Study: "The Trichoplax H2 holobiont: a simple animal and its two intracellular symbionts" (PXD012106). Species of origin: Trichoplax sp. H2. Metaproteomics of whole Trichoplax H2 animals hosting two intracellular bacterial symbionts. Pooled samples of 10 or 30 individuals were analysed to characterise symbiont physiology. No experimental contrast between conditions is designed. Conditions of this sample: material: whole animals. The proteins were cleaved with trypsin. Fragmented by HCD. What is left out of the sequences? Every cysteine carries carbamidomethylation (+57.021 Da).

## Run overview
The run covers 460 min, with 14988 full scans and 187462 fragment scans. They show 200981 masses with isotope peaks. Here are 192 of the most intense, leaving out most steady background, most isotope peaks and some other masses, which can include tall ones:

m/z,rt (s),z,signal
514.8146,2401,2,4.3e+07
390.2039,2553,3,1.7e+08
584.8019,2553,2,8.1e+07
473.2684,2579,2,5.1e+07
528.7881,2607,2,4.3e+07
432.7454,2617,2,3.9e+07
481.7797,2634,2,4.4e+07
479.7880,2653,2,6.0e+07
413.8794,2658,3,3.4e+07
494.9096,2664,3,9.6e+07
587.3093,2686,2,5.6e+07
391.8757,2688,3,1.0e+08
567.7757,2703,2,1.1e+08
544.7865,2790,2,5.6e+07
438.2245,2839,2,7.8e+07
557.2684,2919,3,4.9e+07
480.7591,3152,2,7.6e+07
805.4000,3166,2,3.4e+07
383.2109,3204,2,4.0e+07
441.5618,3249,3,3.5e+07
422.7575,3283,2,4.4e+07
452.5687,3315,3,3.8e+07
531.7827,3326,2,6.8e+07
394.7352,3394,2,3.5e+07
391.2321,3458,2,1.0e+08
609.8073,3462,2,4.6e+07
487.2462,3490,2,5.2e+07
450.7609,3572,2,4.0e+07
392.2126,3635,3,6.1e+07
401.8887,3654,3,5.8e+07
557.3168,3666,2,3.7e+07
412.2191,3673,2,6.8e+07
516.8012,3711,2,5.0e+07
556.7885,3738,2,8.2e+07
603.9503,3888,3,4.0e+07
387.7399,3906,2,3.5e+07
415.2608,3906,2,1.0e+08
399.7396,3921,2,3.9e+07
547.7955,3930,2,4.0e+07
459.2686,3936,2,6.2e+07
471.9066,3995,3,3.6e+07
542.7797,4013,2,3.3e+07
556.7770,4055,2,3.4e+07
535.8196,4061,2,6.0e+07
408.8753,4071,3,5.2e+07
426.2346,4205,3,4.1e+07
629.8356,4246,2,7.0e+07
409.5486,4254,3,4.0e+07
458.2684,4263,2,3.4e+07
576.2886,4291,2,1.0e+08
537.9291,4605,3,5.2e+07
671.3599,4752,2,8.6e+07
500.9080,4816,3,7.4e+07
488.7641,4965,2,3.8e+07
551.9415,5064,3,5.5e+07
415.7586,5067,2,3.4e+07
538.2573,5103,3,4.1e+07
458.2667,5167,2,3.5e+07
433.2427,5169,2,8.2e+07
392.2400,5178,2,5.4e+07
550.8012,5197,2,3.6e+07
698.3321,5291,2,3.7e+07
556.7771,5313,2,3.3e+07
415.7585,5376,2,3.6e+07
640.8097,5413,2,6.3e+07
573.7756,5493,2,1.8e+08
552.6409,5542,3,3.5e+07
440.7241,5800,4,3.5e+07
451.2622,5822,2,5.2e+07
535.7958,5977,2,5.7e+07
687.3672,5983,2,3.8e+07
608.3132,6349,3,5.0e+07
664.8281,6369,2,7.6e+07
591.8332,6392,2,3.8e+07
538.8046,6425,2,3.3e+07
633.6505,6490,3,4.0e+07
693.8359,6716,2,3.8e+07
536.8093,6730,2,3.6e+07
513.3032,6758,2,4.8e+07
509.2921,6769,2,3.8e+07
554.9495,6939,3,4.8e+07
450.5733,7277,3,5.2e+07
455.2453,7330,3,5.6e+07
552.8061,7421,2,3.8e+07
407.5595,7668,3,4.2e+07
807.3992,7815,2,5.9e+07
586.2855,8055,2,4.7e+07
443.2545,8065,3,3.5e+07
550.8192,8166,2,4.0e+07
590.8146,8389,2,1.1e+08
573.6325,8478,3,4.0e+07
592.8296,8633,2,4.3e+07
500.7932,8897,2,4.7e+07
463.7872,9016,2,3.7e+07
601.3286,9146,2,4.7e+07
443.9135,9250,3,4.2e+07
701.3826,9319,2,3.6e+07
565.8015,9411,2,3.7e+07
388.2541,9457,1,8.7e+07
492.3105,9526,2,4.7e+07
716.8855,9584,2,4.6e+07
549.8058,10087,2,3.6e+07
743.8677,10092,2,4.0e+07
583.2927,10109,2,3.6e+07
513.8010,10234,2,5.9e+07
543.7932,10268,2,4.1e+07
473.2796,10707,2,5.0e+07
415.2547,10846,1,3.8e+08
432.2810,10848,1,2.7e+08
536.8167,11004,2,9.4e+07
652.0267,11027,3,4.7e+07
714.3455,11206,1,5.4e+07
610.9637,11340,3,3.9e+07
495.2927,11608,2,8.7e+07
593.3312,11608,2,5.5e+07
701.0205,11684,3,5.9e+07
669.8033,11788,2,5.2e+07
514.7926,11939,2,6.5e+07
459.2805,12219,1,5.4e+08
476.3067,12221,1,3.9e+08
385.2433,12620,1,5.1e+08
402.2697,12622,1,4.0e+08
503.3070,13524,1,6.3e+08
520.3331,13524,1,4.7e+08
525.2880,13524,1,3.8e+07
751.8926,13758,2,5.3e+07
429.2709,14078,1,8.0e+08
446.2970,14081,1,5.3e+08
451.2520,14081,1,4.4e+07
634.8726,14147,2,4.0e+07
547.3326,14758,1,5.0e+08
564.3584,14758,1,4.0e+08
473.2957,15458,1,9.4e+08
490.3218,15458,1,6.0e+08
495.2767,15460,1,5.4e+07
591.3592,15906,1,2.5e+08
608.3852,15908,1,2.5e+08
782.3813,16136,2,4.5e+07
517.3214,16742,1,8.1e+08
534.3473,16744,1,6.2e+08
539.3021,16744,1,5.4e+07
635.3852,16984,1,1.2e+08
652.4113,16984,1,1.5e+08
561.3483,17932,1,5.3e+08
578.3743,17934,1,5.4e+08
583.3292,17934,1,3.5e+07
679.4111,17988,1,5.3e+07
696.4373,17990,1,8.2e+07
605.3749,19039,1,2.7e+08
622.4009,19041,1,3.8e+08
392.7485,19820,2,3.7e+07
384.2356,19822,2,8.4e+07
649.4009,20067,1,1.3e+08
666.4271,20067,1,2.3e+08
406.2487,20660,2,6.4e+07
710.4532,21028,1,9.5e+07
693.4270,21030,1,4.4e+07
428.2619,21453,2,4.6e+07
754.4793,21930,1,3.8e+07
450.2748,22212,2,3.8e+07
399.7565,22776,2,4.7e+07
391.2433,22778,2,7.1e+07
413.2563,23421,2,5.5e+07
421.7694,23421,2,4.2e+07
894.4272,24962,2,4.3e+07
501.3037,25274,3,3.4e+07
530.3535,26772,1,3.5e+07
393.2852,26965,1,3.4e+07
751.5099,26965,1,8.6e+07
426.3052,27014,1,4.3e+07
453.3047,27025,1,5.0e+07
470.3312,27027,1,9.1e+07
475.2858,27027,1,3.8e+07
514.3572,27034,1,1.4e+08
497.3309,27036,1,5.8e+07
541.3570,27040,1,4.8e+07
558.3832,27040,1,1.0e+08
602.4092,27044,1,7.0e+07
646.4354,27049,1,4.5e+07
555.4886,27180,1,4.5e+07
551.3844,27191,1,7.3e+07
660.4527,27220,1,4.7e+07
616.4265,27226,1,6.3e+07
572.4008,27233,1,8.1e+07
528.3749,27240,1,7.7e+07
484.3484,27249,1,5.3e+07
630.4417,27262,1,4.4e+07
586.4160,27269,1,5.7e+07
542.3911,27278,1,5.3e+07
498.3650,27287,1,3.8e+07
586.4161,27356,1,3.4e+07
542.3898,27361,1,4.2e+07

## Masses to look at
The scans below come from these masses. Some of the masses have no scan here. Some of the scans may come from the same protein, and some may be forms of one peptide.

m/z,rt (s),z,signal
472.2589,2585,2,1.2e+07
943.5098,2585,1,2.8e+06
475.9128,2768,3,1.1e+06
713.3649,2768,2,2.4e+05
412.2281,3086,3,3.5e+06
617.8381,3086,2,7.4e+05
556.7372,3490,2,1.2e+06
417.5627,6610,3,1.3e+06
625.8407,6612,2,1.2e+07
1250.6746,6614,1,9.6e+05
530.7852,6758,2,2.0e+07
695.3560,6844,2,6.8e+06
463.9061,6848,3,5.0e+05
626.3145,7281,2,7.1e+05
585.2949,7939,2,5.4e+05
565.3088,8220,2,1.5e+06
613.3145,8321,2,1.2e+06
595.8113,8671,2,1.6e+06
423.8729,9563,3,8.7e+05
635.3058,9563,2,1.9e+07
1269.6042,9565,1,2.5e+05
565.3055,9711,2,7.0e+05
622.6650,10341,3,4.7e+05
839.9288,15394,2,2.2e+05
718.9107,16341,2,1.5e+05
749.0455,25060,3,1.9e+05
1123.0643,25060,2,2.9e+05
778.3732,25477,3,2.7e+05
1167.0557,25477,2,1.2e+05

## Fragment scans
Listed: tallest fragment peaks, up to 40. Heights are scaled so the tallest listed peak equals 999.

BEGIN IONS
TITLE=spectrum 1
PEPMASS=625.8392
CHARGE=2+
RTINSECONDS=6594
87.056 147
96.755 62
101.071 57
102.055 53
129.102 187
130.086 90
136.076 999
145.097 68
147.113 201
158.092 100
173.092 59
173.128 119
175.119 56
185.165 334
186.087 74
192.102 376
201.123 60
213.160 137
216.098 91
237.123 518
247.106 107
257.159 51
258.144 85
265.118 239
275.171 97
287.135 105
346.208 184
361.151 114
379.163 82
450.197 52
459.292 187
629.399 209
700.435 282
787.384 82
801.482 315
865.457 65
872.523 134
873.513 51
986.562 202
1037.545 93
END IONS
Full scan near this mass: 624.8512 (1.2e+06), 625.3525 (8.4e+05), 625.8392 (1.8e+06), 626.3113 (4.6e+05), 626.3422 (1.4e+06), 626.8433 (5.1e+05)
Proposed sequence: YTNATAGILAQK - almost certain, 99%
Annotation:
87.056: Imm-N
101.071: Imm-Q
129.102: y1-H2O
130.086: y1-NH3
136.076: Imm-Y
145.097: int(AT-CO)
147.113: y1
158.092: int(NA-CO)
173.092: int(AT)
186.087: int(NA)
216.098: int(TN)
237.123: a2
247.106: b2-H2O
257.159: y2-H2O
258.144: y2-NH3
265.118: b2
275.171: y2
287.135: int(TNA)
346.208: y3
361.151: b3-H2O
379.163: b3
450.197: b4
459.292: y4
629.399: y6
700.435: y7
801.482: y8
872.523: y9
986.562: y10

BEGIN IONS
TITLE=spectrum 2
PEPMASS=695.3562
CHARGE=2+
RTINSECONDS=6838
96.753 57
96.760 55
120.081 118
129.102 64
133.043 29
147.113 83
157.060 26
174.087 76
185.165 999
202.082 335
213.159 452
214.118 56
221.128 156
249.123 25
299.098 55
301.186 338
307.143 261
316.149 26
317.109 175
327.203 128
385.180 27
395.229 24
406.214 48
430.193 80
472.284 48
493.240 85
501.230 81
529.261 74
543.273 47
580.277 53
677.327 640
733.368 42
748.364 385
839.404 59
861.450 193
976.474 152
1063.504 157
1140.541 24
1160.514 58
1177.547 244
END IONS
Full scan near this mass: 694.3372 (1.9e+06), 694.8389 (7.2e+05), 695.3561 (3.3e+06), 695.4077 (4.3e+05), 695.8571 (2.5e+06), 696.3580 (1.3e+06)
Proposed sequence: LVNSDIAPSSVCK - almost certain, 99%
Annotation:
129.102: y1-H2O
133.043: Imm-C(cam)
147.113: y1
174.087: int(NS-CO)
185.165: a2
202.082: int(NS)
213.159: b2
214.118: int(VN)
299.098: int(NSD-H2O)
307.143: y2
316.149: int(SDI)
317.109: int(NSD)
327.203: b3
406.214: y3
430.193: int(NSDI)
493.240: y4
529.261: b5
580.277: y5
677.327: y6
748.364: y7
861.450: y8
976.474: y9
1063.504: y10
1160.514: y11-NH3
1177.547: y11

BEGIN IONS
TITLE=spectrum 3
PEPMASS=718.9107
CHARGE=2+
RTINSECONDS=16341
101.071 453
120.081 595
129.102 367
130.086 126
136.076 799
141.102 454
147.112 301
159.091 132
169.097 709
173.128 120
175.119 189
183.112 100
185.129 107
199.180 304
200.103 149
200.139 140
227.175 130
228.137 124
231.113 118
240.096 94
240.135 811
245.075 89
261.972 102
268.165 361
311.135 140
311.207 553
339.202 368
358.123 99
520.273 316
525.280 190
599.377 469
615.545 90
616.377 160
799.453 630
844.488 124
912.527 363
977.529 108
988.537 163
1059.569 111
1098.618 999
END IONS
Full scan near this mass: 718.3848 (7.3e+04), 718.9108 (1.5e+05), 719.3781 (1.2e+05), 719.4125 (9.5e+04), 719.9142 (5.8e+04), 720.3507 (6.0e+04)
Proposed sequence: APAVWIAEPELLK - almost certain, 99%
Annotation:
129.102: y1-H2O
130.086: y1-NH3
141.102: a2
147.112: y1
159.091: Imm-W
169.097: b2
185.129: int(IA)
199.180: int(LL-CO)
227.175: int(LL)
240.135: b3
268.165: int(PAV)
311.207: a4
339.202: b4
525.280: b5
599.377: y5
799.453: y7
1098.618: y9

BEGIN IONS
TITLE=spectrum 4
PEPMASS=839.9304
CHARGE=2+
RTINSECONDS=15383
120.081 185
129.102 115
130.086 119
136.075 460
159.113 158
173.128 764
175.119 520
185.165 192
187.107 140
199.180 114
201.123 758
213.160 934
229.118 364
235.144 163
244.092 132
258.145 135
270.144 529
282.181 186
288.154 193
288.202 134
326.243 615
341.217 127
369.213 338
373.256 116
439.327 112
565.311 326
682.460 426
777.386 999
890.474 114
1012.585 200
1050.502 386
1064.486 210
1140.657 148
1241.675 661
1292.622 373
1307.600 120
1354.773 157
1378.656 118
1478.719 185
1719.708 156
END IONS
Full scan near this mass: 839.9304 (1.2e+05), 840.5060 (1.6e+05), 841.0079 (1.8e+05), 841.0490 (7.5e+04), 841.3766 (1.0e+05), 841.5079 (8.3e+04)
Proposed sequence: TVSVLECLPDNYIR - almost certain, 99%
Annotation:
136.075: Imm-Y
159.113: int(VS-CO)
173.128: a2
175.119: y1
187.107: int(VS)
201.123: b2
270.144: b3-H2O
288.154: b3
288.202: y2
369.213: b4-H2O
565.311: y4
777.386: y6
890.474: y7
1050.502: y8
1292.622: y10
1478.719: y12
Probable co-eluting peptide: IVIITQSQDPVIVVR (2+), giving b2 213.160, b3 326.243, y3 373.256, b4 439.327, y6 682.460, y11 1241.675, y12 1354.773

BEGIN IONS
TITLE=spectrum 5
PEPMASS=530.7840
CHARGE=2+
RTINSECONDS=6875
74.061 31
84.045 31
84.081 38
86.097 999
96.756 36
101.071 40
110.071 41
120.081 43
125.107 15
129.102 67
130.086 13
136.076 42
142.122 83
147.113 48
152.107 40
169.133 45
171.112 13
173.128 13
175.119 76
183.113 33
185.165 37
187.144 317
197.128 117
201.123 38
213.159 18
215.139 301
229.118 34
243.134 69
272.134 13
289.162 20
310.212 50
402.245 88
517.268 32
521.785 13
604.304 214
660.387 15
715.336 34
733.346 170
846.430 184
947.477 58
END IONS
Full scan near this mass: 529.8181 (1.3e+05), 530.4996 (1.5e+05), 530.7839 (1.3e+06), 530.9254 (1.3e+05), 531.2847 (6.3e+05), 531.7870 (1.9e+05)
Proposed sequence: unknown

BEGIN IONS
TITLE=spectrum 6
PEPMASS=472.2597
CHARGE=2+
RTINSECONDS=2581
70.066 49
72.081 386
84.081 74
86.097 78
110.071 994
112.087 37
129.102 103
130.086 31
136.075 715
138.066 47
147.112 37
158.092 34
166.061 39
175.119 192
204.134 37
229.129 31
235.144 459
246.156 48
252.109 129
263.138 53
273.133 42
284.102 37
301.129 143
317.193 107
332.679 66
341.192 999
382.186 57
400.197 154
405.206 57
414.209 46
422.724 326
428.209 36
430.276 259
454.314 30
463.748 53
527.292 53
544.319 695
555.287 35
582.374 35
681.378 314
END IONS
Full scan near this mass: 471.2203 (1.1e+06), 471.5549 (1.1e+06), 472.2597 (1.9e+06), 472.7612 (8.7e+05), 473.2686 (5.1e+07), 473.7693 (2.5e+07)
Proposed sequence: VYHNLAAR - almost certain, 99%
Annotation:
72.081: Imm-V
86.097: Imm-L/I
110.071: Imm-H
112.087: Imm-R-NH3
136.075: Imm-Y
158.092: y1-NH3
175.119: y1
229.129: y2-NH3
235.144: a2
246.156: y2
252.109: int(HN)
263.138: b2
273.133: int(YH-CO)
301.129: int(YH)
317.193: y3
332.679: y6-NH3++
341.192: y6++
382.186: b3-H2O
400.197: b3
414.209: y7-NH3++
422.724: y7++
430.276: y4
463.748: p-NH3++
527.292: y5-NH3
544.319: y5
681.378: y6

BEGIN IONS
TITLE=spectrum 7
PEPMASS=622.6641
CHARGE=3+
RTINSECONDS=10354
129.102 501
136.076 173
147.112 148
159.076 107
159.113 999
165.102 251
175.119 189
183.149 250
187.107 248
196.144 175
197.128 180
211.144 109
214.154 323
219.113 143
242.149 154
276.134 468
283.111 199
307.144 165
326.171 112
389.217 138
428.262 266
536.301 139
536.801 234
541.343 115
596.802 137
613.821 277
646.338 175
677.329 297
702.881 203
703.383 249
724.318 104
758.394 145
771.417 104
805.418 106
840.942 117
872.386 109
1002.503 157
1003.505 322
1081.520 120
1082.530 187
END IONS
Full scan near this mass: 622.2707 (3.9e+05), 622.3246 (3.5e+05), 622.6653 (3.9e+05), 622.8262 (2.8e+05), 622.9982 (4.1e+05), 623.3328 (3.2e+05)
Proposed sequence: SVFQLVNSSVKPSSVCK - almost certain, 99%
Annotation:
129.102: y1-H2O
147.112: y1
159.113: a2
187.107: b2
307.144: y2
389.217: int(FQL)
596.802: y11++
646.338: y12++
677.329: y6
702.881: y13++
703.383: y13++ M+1
758.394: y14-NH3++
805.418: y7

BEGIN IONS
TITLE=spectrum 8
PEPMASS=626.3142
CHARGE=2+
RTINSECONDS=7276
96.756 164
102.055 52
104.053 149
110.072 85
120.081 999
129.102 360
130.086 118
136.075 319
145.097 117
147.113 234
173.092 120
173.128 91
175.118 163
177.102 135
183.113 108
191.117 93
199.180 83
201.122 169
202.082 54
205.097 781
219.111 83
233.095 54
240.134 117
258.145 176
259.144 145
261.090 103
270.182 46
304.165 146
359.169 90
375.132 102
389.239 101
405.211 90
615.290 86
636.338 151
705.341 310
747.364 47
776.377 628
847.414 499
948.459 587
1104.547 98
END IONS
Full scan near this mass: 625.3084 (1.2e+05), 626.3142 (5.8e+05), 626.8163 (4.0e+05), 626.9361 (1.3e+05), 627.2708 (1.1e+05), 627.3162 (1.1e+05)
Proposed sequence: FGVTAASNDLEK - almost certain, 99%
Annotation:
102.055: Imm-E
120.081: Imm-F
129.102: y1-H2O
130.086: y1-NH3
145.097: int(TA-CO)
147.113: y1
173.092: int(TA)
173.128: int(VT-CO)
177.102: a2
183.113: int(VT-H2O)
201.122: int(VT)
202.082: int(SN)
205.097: b2
258.145: y2-H2O
304.165: b3
389.239: y3
405.211: b4
705.341: y6
776.377: y7
847.414: y8
948.459: y9
1104.547: y11

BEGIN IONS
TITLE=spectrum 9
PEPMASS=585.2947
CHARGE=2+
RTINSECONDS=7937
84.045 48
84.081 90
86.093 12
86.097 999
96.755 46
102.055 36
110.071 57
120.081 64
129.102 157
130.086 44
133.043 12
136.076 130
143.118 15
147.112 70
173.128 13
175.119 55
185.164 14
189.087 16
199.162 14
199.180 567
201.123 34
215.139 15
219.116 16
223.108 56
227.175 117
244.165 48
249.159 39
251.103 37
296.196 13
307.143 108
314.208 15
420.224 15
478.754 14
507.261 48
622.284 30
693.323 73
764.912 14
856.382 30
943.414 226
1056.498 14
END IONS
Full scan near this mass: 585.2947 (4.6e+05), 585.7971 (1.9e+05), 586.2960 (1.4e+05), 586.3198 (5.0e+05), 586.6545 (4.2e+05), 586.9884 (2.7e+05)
Proposed sequence: IISYADSLCK - almost certain, 99%
Annotation:
84.081: Imm-K-NH3
86.097: Imm-L/I
129.102: y1-H2O
130.086: y1-NH3
133.043: Imm-C(cam)
136.076: Imm-Y
147.112: y1
173.128: int(IS-CO)
199.180: a2
201.123: int(IS)
223.108: int(SY-CO)
227.175: b2
251.103: int(SY)
296.196: b3-H2O
307.143: y2
314.208: b3
420.224: y3
507.261: y4
622.284: y5
693.323: y6
856.382: y7
943.414: y8
1056.498: y9

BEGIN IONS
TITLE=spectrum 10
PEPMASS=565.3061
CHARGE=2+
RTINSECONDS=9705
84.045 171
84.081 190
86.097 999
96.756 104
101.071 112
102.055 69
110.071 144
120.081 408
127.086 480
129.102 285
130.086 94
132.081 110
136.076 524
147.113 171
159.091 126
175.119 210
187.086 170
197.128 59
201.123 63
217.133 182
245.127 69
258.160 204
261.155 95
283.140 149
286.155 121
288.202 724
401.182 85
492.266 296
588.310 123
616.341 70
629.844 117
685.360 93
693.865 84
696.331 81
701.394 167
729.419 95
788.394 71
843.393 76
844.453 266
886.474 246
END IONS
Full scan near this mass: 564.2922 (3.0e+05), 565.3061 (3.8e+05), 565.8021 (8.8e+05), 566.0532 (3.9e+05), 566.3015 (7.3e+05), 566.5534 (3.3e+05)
Proposed sequence: VWDINQLNK - more likely than not, 80%
Annotation:
84.045: Imm-Q-NH3
84.081: Imm-K-NH3
86.097: Imm-L/I
101.071: Imm-Q
129.102: y1-H2O
130.086: y1-NH3
147.113: y1
159.091: Imm-W
258.160: a2
261.155: y2
286.155: b2
401.182: b3
616.341: y5
729.419: y6
844.453: y7
Probable co-eluting peptide: FPGQLNADLR (2+), giving y1 175.119, b2 245.127, y2 288.202, y5 588.310, y6 701.394, b8 843.393, y8 886.474

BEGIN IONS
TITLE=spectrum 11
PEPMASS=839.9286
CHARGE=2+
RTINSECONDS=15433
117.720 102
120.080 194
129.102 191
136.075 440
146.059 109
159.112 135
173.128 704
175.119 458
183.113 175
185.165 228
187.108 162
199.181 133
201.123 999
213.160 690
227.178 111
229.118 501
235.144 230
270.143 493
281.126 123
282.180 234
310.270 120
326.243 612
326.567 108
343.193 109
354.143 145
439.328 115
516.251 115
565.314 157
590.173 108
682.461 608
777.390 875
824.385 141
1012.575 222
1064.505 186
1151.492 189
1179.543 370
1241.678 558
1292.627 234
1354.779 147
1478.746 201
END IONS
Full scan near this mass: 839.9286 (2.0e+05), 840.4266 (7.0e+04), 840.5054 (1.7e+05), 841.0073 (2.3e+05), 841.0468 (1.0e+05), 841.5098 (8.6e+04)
Same precursor as scan 4. Recurring here: that scan's b2, y1, y4, y6 and y10.
Proposed sequence: TVSVLECLPDNYIR - highly likely, 90%
Annotation:
136.075: Imm-Y
159.112: int(VS-CO)
173.128: a2
175.119: y1
183.113: b2-H2O
187.108: int(VS)
201.123: b2
270.143: b3-H2O
516.251: int(LECL)
565.314: y4
777.390: y6
1179.543: y9
1292.627: y10
Probable co-eluting peptide: IVIITQSQDPVIVVR (2+), giving b2 213.160, b3 326.243, b4 439.328, y6 682.461, y9 1012.575, y11 1241.678

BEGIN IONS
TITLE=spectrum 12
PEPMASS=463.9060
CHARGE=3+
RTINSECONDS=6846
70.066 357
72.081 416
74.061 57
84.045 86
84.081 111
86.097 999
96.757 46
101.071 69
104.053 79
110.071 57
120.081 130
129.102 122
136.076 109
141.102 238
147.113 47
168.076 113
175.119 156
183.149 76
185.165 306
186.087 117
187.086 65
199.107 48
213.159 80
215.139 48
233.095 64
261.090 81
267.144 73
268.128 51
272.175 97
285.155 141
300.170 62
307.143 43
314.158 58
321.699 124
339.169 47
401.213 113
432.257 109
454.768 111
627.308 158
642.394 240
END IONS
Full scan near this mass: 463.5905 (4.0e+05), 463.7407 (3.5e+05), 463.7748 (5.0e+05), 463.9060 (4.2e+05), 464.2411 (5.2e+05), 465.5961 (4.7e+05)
The same neutral mass as scan 2, at another charge and at about the same time. The peaks in common include scan 2's b2, y1 and y2.
Proposed sequence: LVNSDIAPSSVCK - highly likely, 90%
Annotation:
70.066: Imm-P
72.081: Imm-V
74.061: y1++
84.081: Imm-K-NH3
86.097: Imm-L/I
129.102: y1-H2O
147.113: y1
185.165: a2
213.159: b2
307.143: y2
339.169: y6++

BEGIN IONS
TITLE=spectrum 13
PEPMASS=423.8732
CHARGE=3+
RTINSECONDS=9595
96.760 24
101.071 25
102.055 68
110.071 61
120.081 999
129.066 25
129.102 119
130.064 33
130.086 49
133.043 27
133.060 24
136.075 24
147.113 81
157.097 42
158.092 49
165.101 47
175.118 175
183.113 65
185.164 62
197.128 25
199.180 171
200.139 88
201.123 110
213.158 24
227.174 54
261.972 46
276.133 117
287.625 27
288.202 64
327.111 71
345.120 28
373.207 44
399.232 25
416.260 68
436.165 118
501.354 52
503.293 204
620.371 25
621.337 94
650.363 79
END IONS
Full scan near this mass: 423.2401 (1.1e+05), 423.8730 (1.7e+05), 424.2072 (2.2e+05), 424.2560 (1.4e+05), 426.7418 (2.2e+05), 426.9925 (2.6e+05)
Proposed sequence: FQCPSFSQIR - almost certain, 99%
Annotation:
101.071: Imm-Q
120.081: Imm-F
133.043: Imm-C(cam)
158.092: y1-NH3
175.118: y1
276.133: b2
288.202: y2
327.111: int(CPS-H2O)
345.120: int(CPS)
399.232: y3-NH3
416.260: y3
436.165: b3
503.293: y4
650.363: y5

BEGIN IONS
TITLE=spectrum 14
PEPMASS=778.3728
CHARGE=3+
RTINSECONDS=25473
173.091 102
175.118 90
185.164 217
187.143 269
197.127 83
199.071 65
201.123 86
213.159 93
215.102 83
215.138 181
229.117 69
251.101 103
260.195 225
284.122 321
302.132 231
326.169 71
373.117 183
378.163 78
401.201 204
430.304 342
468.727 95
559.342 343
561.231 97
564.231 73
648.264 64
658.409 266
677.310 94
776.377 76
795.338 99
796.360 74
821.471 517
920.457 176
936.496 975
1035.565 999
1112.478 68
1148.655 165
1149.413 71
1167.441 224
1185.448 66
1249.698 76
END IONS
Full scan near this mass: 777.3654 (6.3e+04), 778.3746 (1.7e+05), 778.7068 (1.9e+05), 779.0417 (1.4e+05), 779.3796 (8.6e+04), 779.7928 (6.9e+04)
Proposed sequence: ATEVCSFCETIVDYVEGLIK - almost certain, 99%
Annotation:
173.091: b2
185.164: int(IV-CO)
187.143: y3++
197.127: int(TI-H2O)
201.123: int(EV-CO)
213.159: int(IV)
215.102: int(VD)
215.138: int(TI)
229.117: int(EV)
260.195: y2
284.122: b3-H2O
302.132: b3
378.163: int(VDY)
401.201: b4
430.304: y4
559.342: y5
561.231: b5
648.264: b6
658.409: y6
821.471: y7
936.496: y8
1035.565: y9
1148.655: y10
1167.441: b10-H2O
1185.448: b10
1249.698: y11

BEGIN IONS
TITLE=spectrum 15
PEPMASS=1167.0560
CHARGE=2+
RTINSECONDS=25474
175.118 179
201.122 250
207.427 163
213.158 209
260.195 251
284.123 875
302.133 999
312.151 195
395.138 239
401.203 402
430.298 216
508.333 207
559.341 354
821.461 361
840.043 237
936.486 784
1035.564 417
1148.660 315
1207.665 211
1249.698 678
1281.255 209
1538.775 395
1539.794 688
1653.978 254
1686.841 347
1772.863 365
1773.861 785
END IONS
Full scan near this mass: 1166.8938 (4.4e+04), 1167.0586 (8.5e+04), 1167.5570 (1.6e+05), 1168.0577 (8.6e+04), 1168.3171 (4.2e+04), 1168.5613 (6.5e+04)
Same neutral mass as scan 14, in a different charge state and at about the same time. Shared peaks include that scan's y2, y4, y5, y7, y8, y9, y10 and y11.
Proposed sequence: ATEVCSFCETIVDYVEGLIK - almost certain, 99%
Annotation:
213.158: int(IV)
260.195: y2
284.123: b3-H2O
302.133: b3
395.138: int(CSF)
401.203: b4
430.298: y4
559.341: y5
821.461: y7
936.486: y8
1035.564: y9
1148.660: y10
1249.698: y11
1538.775: y13
1772.863: y15

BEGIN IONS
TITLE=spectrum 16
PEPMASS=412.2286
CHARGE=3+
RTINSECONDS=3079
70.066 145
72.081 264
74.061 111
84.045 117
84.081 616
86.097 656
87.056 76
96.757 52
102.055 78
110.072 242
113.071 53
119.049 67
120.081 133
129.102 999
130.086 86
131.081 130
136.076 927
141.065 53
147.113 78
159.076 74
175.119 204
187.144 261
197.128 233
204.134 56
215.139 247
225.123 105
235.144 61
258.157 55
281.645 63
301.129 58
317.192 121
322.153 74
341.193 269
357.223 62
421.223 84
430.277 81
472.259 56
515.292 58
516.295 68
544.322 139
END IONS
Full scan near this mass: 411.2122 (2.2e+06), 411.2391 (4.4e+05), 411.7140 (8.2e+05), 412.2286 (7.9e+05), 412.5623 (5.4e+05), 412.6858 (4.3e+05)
Compared with scan 6, this peptide measures about 291.16 Da heavier. Shared peaks include scan 6's y1, y3, y4, y5 and y6++.
Proposed sequence: YKVYHNLAAR - almost certain, 99%
Annotation:
72.081: Imm-V
84.081: Imm-K-NH3
86.097: Imm-L/I
87.056: Imm-N
110.072: Imm-H
136.076: Imm-Y
175.119: y1
301.129: int(YH)
317.192: y3
341.193: y6++
430.277: y4
472.259: y8++
544.322: y5

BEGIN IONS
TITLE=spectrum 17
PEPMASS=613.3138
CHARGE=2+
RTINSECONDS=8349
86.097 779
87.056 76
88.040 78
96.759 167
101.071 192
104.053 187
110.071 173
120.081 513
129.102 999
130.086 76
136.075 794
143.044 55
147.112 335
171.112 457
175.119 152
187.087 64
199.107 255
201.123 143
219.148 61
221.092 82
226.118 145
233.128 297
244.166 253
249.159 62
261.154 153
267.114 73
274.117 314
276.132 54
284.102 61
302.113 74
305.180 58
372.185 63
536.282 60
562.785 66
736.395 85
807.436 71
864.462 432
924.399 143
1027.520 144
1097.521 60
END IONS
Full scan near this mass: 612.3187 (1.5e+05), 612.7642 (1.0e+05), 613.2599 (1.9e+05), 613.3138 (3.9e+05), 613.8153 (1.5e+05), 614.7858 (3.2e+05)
Proposed sequence: TPYGASIFQNK - almost certain, 99%
Annotation:
86.097: Imm-L/I
87.056: Imm-N
101.071: Imm-Q
120.081: Imm-F
129.102: y1-H2O
130.086: y1-NH3
136.075: Imm-Y
147.112: y1
171.112: a2
199.107: b2
201.123: int(SI)
221.092: int(YG)
261.154: y2
276.132: int(FQ)
372.185: y3-NH3
536.282: y4
562.785: y10++
736.395: y6
807.436: y7
864.462: y8
1027.520: y9

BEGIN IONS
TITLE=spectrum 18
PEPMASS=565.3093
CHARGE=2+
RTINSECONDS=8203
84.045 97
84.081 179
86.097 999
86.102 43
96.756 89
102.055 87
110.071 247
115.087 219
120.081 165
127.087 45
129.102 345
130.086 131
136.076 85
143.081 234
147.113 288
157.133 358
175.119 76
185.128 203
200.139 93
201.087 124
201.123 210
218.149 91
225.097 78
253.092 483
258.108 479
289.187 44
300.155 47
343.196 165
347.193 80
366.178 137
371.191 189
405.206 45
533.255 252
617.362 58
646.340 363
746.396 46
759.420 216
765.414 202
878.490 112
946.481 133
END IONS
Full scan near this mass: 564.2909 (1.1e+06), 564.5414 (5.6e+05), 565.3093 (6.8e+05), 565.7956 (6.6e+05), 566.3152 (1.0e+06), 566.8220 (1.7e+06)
Proposed sequence: AADILIGEAEK - highly likely, 95%
Annotation:
84.045: Imm-E-H2O
84.081: Imm-K-NH3
86.097: Imm-L/I
102.055: Imm-E
115.087: a2
129.102: y1-H2O
130.086: y1-NH3
143.081: b2
147.113: y1
201.087: int(EA)
258.108: b3
300.155: int(ADI)
343.196: a4
347.193: y3
371.191: b4
533.255: y5
646.340: y6
759.420: y7
765.414: b8-H2O

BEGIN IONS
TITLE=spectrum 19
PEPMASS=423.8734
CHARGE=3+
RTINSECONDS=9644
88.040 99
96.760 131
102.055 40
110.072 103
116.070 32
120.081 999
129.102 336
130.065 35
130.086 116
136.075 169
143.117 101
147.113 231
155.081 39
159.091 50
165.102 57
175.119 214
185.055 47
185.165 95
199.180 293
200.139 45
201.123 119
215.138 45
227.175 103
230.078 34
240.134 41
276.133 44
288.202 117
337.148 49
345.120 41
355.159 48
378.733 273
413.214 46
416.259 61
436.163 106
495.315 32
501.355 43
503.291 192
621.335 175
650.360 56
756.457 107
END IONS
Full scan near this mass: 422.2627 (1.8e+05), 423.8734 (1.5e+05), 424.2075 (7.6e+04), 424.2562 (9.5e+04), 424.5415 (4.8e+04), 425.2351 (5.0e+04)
The same precursor as scan 13. Recurring here: that scan's b2, b3, y1, y2, y3, y4 and y5.
Proposed sequence: FQCPSFSQIR - almost certain, 99%
Annotation:
120.081: Imm-F
175.119: y1
276.133: b2
288.202: y2
345.120: int(CPS)
416.259: y3
436.163: b3
503.291: y4
650.360: y5

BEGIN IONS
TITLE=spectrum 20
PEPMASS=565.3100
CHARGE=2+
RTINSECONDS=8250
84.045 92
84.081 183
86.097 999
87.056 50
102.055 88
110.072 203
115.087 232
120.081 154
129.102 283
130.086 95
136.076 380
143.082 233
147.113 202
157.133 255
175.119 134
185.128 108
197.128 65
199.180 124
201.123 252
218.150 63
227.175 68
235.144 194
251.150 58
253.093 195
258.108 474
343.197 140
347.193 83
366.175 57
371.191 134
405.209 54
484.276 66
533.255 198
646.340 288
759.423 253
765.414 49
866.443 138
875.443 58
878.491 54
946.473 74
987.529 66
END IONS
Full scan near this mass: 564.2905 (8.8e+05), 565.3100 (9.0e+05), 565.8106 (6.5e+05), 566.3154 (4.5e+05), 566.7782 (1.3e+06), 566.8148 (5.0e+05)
Same precursor as scan 18. Recurring here: that scan's b2, b3, b4, y1, y3, y5, y6 and y7.
Proposed sequence: AADILIGEAEK - almost certain, 99%
Annotation:
84.045: Imm-E-H2O
84.081: Imm-K-NH3
86.097: Imm-L/I
102.055: Imm-E
115.087: a2
129.102: y1-H2O
130.086: y1-NH3
143.082: b2
147.113: y1
199.180: int(IL-CO)
227.175: int(IL)
258.108: b3
343.197: a4
347.193: y3
371.191: b4
484.276: b5
533.255: y5
646.340: y6
759.423: y7
765.414: b8-H2O
987.529: y9

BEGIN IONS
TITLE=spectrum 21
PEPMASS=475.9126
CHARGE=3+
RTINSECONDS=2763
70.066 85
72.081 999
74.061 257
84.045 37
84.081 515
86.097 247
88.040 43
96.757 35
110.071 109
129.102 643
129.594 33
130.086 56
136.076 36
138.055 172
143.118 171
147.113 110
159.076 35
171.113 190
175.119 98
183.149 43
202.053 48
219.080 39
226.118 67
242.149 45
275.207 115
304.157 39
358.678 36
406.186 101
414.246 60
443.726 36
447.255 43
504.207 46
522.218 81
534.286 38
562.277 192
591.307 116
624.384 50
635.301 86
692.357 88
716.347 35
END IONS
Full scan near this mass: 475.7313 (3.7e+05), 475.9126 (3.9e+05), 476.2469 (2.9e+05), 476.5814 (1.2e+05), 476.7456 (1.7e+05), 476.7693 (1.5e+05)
Proposed sequence: DDKYIVTGSGDKK - almost certain, 99%
Annotation:
72.081: Imm-V
74.061: y1++
84.081: Imm-K-NH3
86.097: Imm-L/I
88.040: a1
129.102: y1-H2O
129.594: y2-NH3++
130.086: y1-NH3
136.076: Imm-Y
147.113: y1
159.076: int(TG)
275.207: y2
447.255: y4
504.207: b4-H2O
522.218: b4
534.286: y5
591.307: y6
635.301: b5
692.357: y7

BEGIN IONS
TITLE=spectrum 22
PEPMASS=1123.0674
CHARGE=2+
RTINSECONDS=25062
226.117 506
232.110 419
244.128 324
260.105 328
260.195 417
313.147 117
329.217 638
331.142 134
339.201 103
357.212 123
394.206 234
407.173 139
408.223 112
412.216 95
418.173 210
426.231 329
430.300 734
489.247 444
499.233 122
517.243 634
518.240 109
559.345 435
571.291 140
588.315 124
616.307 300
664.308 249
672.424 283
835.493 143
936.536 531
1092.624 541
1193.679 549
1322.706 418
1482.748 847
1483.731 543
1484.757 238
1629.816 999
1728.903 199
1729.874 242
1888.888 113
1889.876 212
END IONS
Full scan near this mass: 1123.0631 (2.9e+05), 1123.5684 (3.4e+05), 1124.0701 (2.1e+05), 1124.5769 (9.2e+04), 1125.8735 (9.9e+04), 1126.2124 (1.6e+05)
Proposed sequence: VSGLCVFCETGVTYIEGLLK - almost certain, 99%
Annotation:
226.117: b3-H2O
232.110: int(CV-CO)
244.128: b3
260.105: int(CV)
260.195: y2
329.217: a4
331.142: int(GLC)
339.201: b4-H2O
357.212: b4
407.173: int(CVF)
418.173: int(SGLC)
430.300: y4
489.247: a5
499.233: b5-H2O
517.243: b5
559.345: y5
588.315: a6
616.307: b6
672.424: y6
835.493: y7
936.536: y8
1092.624: y10
1193.679: y11
1322.706: y12
1482.748: y13
1629.816: y14
1728.903: y15
1888.888: y16
1889.876: y16 M+1

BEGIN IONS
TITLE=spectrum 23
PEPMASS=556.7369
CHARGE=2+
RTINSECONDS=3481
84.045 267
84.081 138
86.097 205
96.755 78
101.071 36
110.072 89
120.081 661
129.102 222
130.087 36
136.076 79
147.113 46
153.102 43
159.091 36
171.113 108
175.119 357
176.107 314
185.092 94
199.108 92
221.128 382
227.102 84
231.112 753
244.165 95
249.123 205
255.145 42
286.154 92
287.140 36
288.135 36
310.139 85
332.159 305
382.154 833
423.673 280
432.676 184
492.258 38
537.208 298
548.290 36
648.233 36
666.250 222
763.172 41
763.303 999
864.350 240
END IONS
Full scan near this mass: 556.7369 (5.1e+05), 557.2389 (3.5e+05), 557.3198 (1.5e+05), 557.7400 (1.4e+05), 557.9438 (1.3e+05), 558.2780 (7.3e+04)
Proposed sequence: FTTPESCDR - almost certain, 99%
Annotation:
84.045: Imm-E-H2O
120.081: Imm-F
171.113: int(TP-CO)
175.119: y1
199.108: int(TP)
221.128: a2
227.102: int(PE)
231.112: b2-H2O
249.123: b2
332.159: b3-H2O
382.154: y6++
423.673: y7-H2O++
432.676: y7++
537.208: y4
648.233: y5-H2O
666.250: y5
763.303: y6
864.350: y7

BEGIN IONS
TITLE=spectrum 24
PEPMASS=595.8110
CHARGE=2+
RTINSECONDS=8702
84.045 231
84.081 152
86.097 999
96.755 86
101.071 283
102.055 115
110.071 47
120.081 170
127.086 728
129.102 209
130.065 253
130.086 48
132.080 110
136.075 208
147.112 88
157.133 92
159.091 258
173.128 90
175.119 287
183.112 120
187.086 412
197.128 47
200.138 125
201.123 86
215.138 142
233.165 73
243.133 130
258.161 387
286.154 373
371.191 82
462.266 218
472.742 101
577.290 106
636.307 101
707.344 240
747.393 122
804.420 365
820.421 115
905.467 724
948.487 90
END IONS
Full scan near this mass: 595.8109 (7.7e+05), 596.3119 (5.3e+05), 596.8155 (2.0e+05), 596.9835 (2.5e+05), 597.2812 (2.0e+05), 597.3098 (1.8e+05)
Proposed sequence: VWTGGLDSTVR - highly likely, 95%
Annotation:
86.097: Imm-L/I
159.091: Imm-W
173.128: int(TV-CO)
175.119: y1
183.112: int(TV-H2O)
201.123: int(TV)
258.161: a2
286.154: b2
462.266: y4
577.290: y5
747.393: y7
804.420: y8
905.467: y9

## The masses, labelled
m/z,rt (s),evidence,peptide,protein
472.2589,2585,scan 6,VYHNLAAR,Expressed protein (B3S8E4)
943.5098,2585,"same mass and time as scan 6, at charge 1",VYHNLAAR,Expressed protein (B3S8E4)
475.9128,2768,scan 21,DDKYIVTGSGDKK,Groucho/TLE N-terminal Q-rich domain-containing protein (B3RR30)
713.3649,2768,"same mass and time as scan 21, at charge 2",DDKYIVTGSGDKK,Groucho/TLE N-terminal Q-rich domain-containing protein (B3RR30)
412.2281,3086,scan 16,YKVYHNLAAR,Expressed protein (B3S8E4)
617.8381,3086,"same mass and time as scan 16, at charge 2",YKVYHNLAAR,Expressed protein (B3S8E4)
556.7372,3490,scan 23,FTTPESCDR,Groucho/TLE N-terminal Q-rich domain-containing protein (B3RR30)
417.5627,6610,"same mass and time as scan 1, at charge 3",YTNATAGILAQK,Expressed protein (B3S8E4)
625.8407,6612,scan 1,YTNATAGILAQK,Expressed protein (B3S8E4)
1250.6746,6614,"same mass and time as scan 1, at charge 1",YTNATAGILAQK,Expressed protein (B3S8E4)
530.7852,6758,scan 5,no label,-
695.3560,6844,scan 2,LVNSDIAPSSVCK,Prosaposin (B3SAT1)
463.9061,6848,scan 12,LVNSDIAPSSVCK,Prosaposin (B3SAT1)
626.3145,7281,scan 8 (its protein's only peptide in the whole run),FGVTAASNDLEK,COMM domain-containing protein (B3RUE7) (rests on one peptide)
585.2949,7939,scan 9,IISYADSLCK,Prosaposin (B3SAT1)
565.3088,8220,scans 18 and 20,AADILIGEAEK,Expressed protein (B3S8E4)
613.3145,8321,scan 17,TPYGASIFQNK,Groucho/TLE N-terminal Q-rich domain-containing protein (B3RR30)
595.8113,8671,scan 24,VWTGGLDSTVR,Groucho/TLE N-terminal Q-rich domain-containing protein (B3RR30)
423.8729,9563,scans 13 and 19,FQCPSFSQIR,Expressed protein (B3S8E4)
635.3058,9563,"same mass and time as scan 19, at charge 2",FQCPSFSQIR,Expressed protein (B3S8E4)
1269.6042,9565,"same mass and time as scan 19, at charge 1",FQCPSFSQIR,Expressed protein (B3S8E4)
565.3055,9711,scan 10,VWDINQLNK (uncertain),"Groucho/TLE N-terminal Q-rich domain-containing protein (B3RR30), if the peptide is right"
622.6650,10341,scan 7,SVFQLVNSSVKPSSVCK,Prosaposin (B3SAT1)
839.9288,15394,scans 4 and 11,TVSVLECLPDNYIR,Groucho/TLE N-terminal Q-rich domain-containing protein (B3RR30)
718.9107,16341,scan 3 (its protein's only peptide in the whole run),APAVWIAEPELLK,Cytochrome P450 (B3RXH1) (rests on one peptide)
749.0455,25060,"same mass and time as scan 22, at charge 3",VSGLCVFCETGVTYIEGLLK,Prosaposin (B3SAT1)
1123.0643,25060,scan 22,VSGLCVFCETGVTYIEGLLK,Prosaposin (B3SAT1)
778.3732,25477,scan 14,ATEVCSFCETIVDYVEGLIK,Prosaposin (B3SAT1)
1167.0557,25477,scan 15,ATEVCSFCETIVDYVEGLIK,Prosaposin (B3SAT1)

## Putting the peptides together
- Scans 1, 6, 13, 16, 18, 19 and 20: 5 peptides of Expressed protein (TRIADDRAFT_64281, B3S8E4, Trichoplax adhaerens). These scans cover residues 83-93, 123-132, 163-172 and 196-207 of its 231 residues.
- Scans 2, 7, 9, 12, 14, 15 and 22: 5 peptides of Prosaposin (TRIADDRAFT_64348, B3SAT1, Trichoplax adhaerens). These scans cover residues 275-284, 345-364, 406-418, 476-495 and 533-549 of its 592 residues.
- Scans 4, 11, 17, 21, 23 and 24: 5 peptides of Groucho/TLE N-terminal Q-rich domain-containing protein (TRIADDRAFT_49955, B3RR30, Trichoplax adhaerens). These scans cover residues 18-26, 417-430, 527-537, 623-633 and 646-658 of its 667 residues. Scan 10 may belong here too.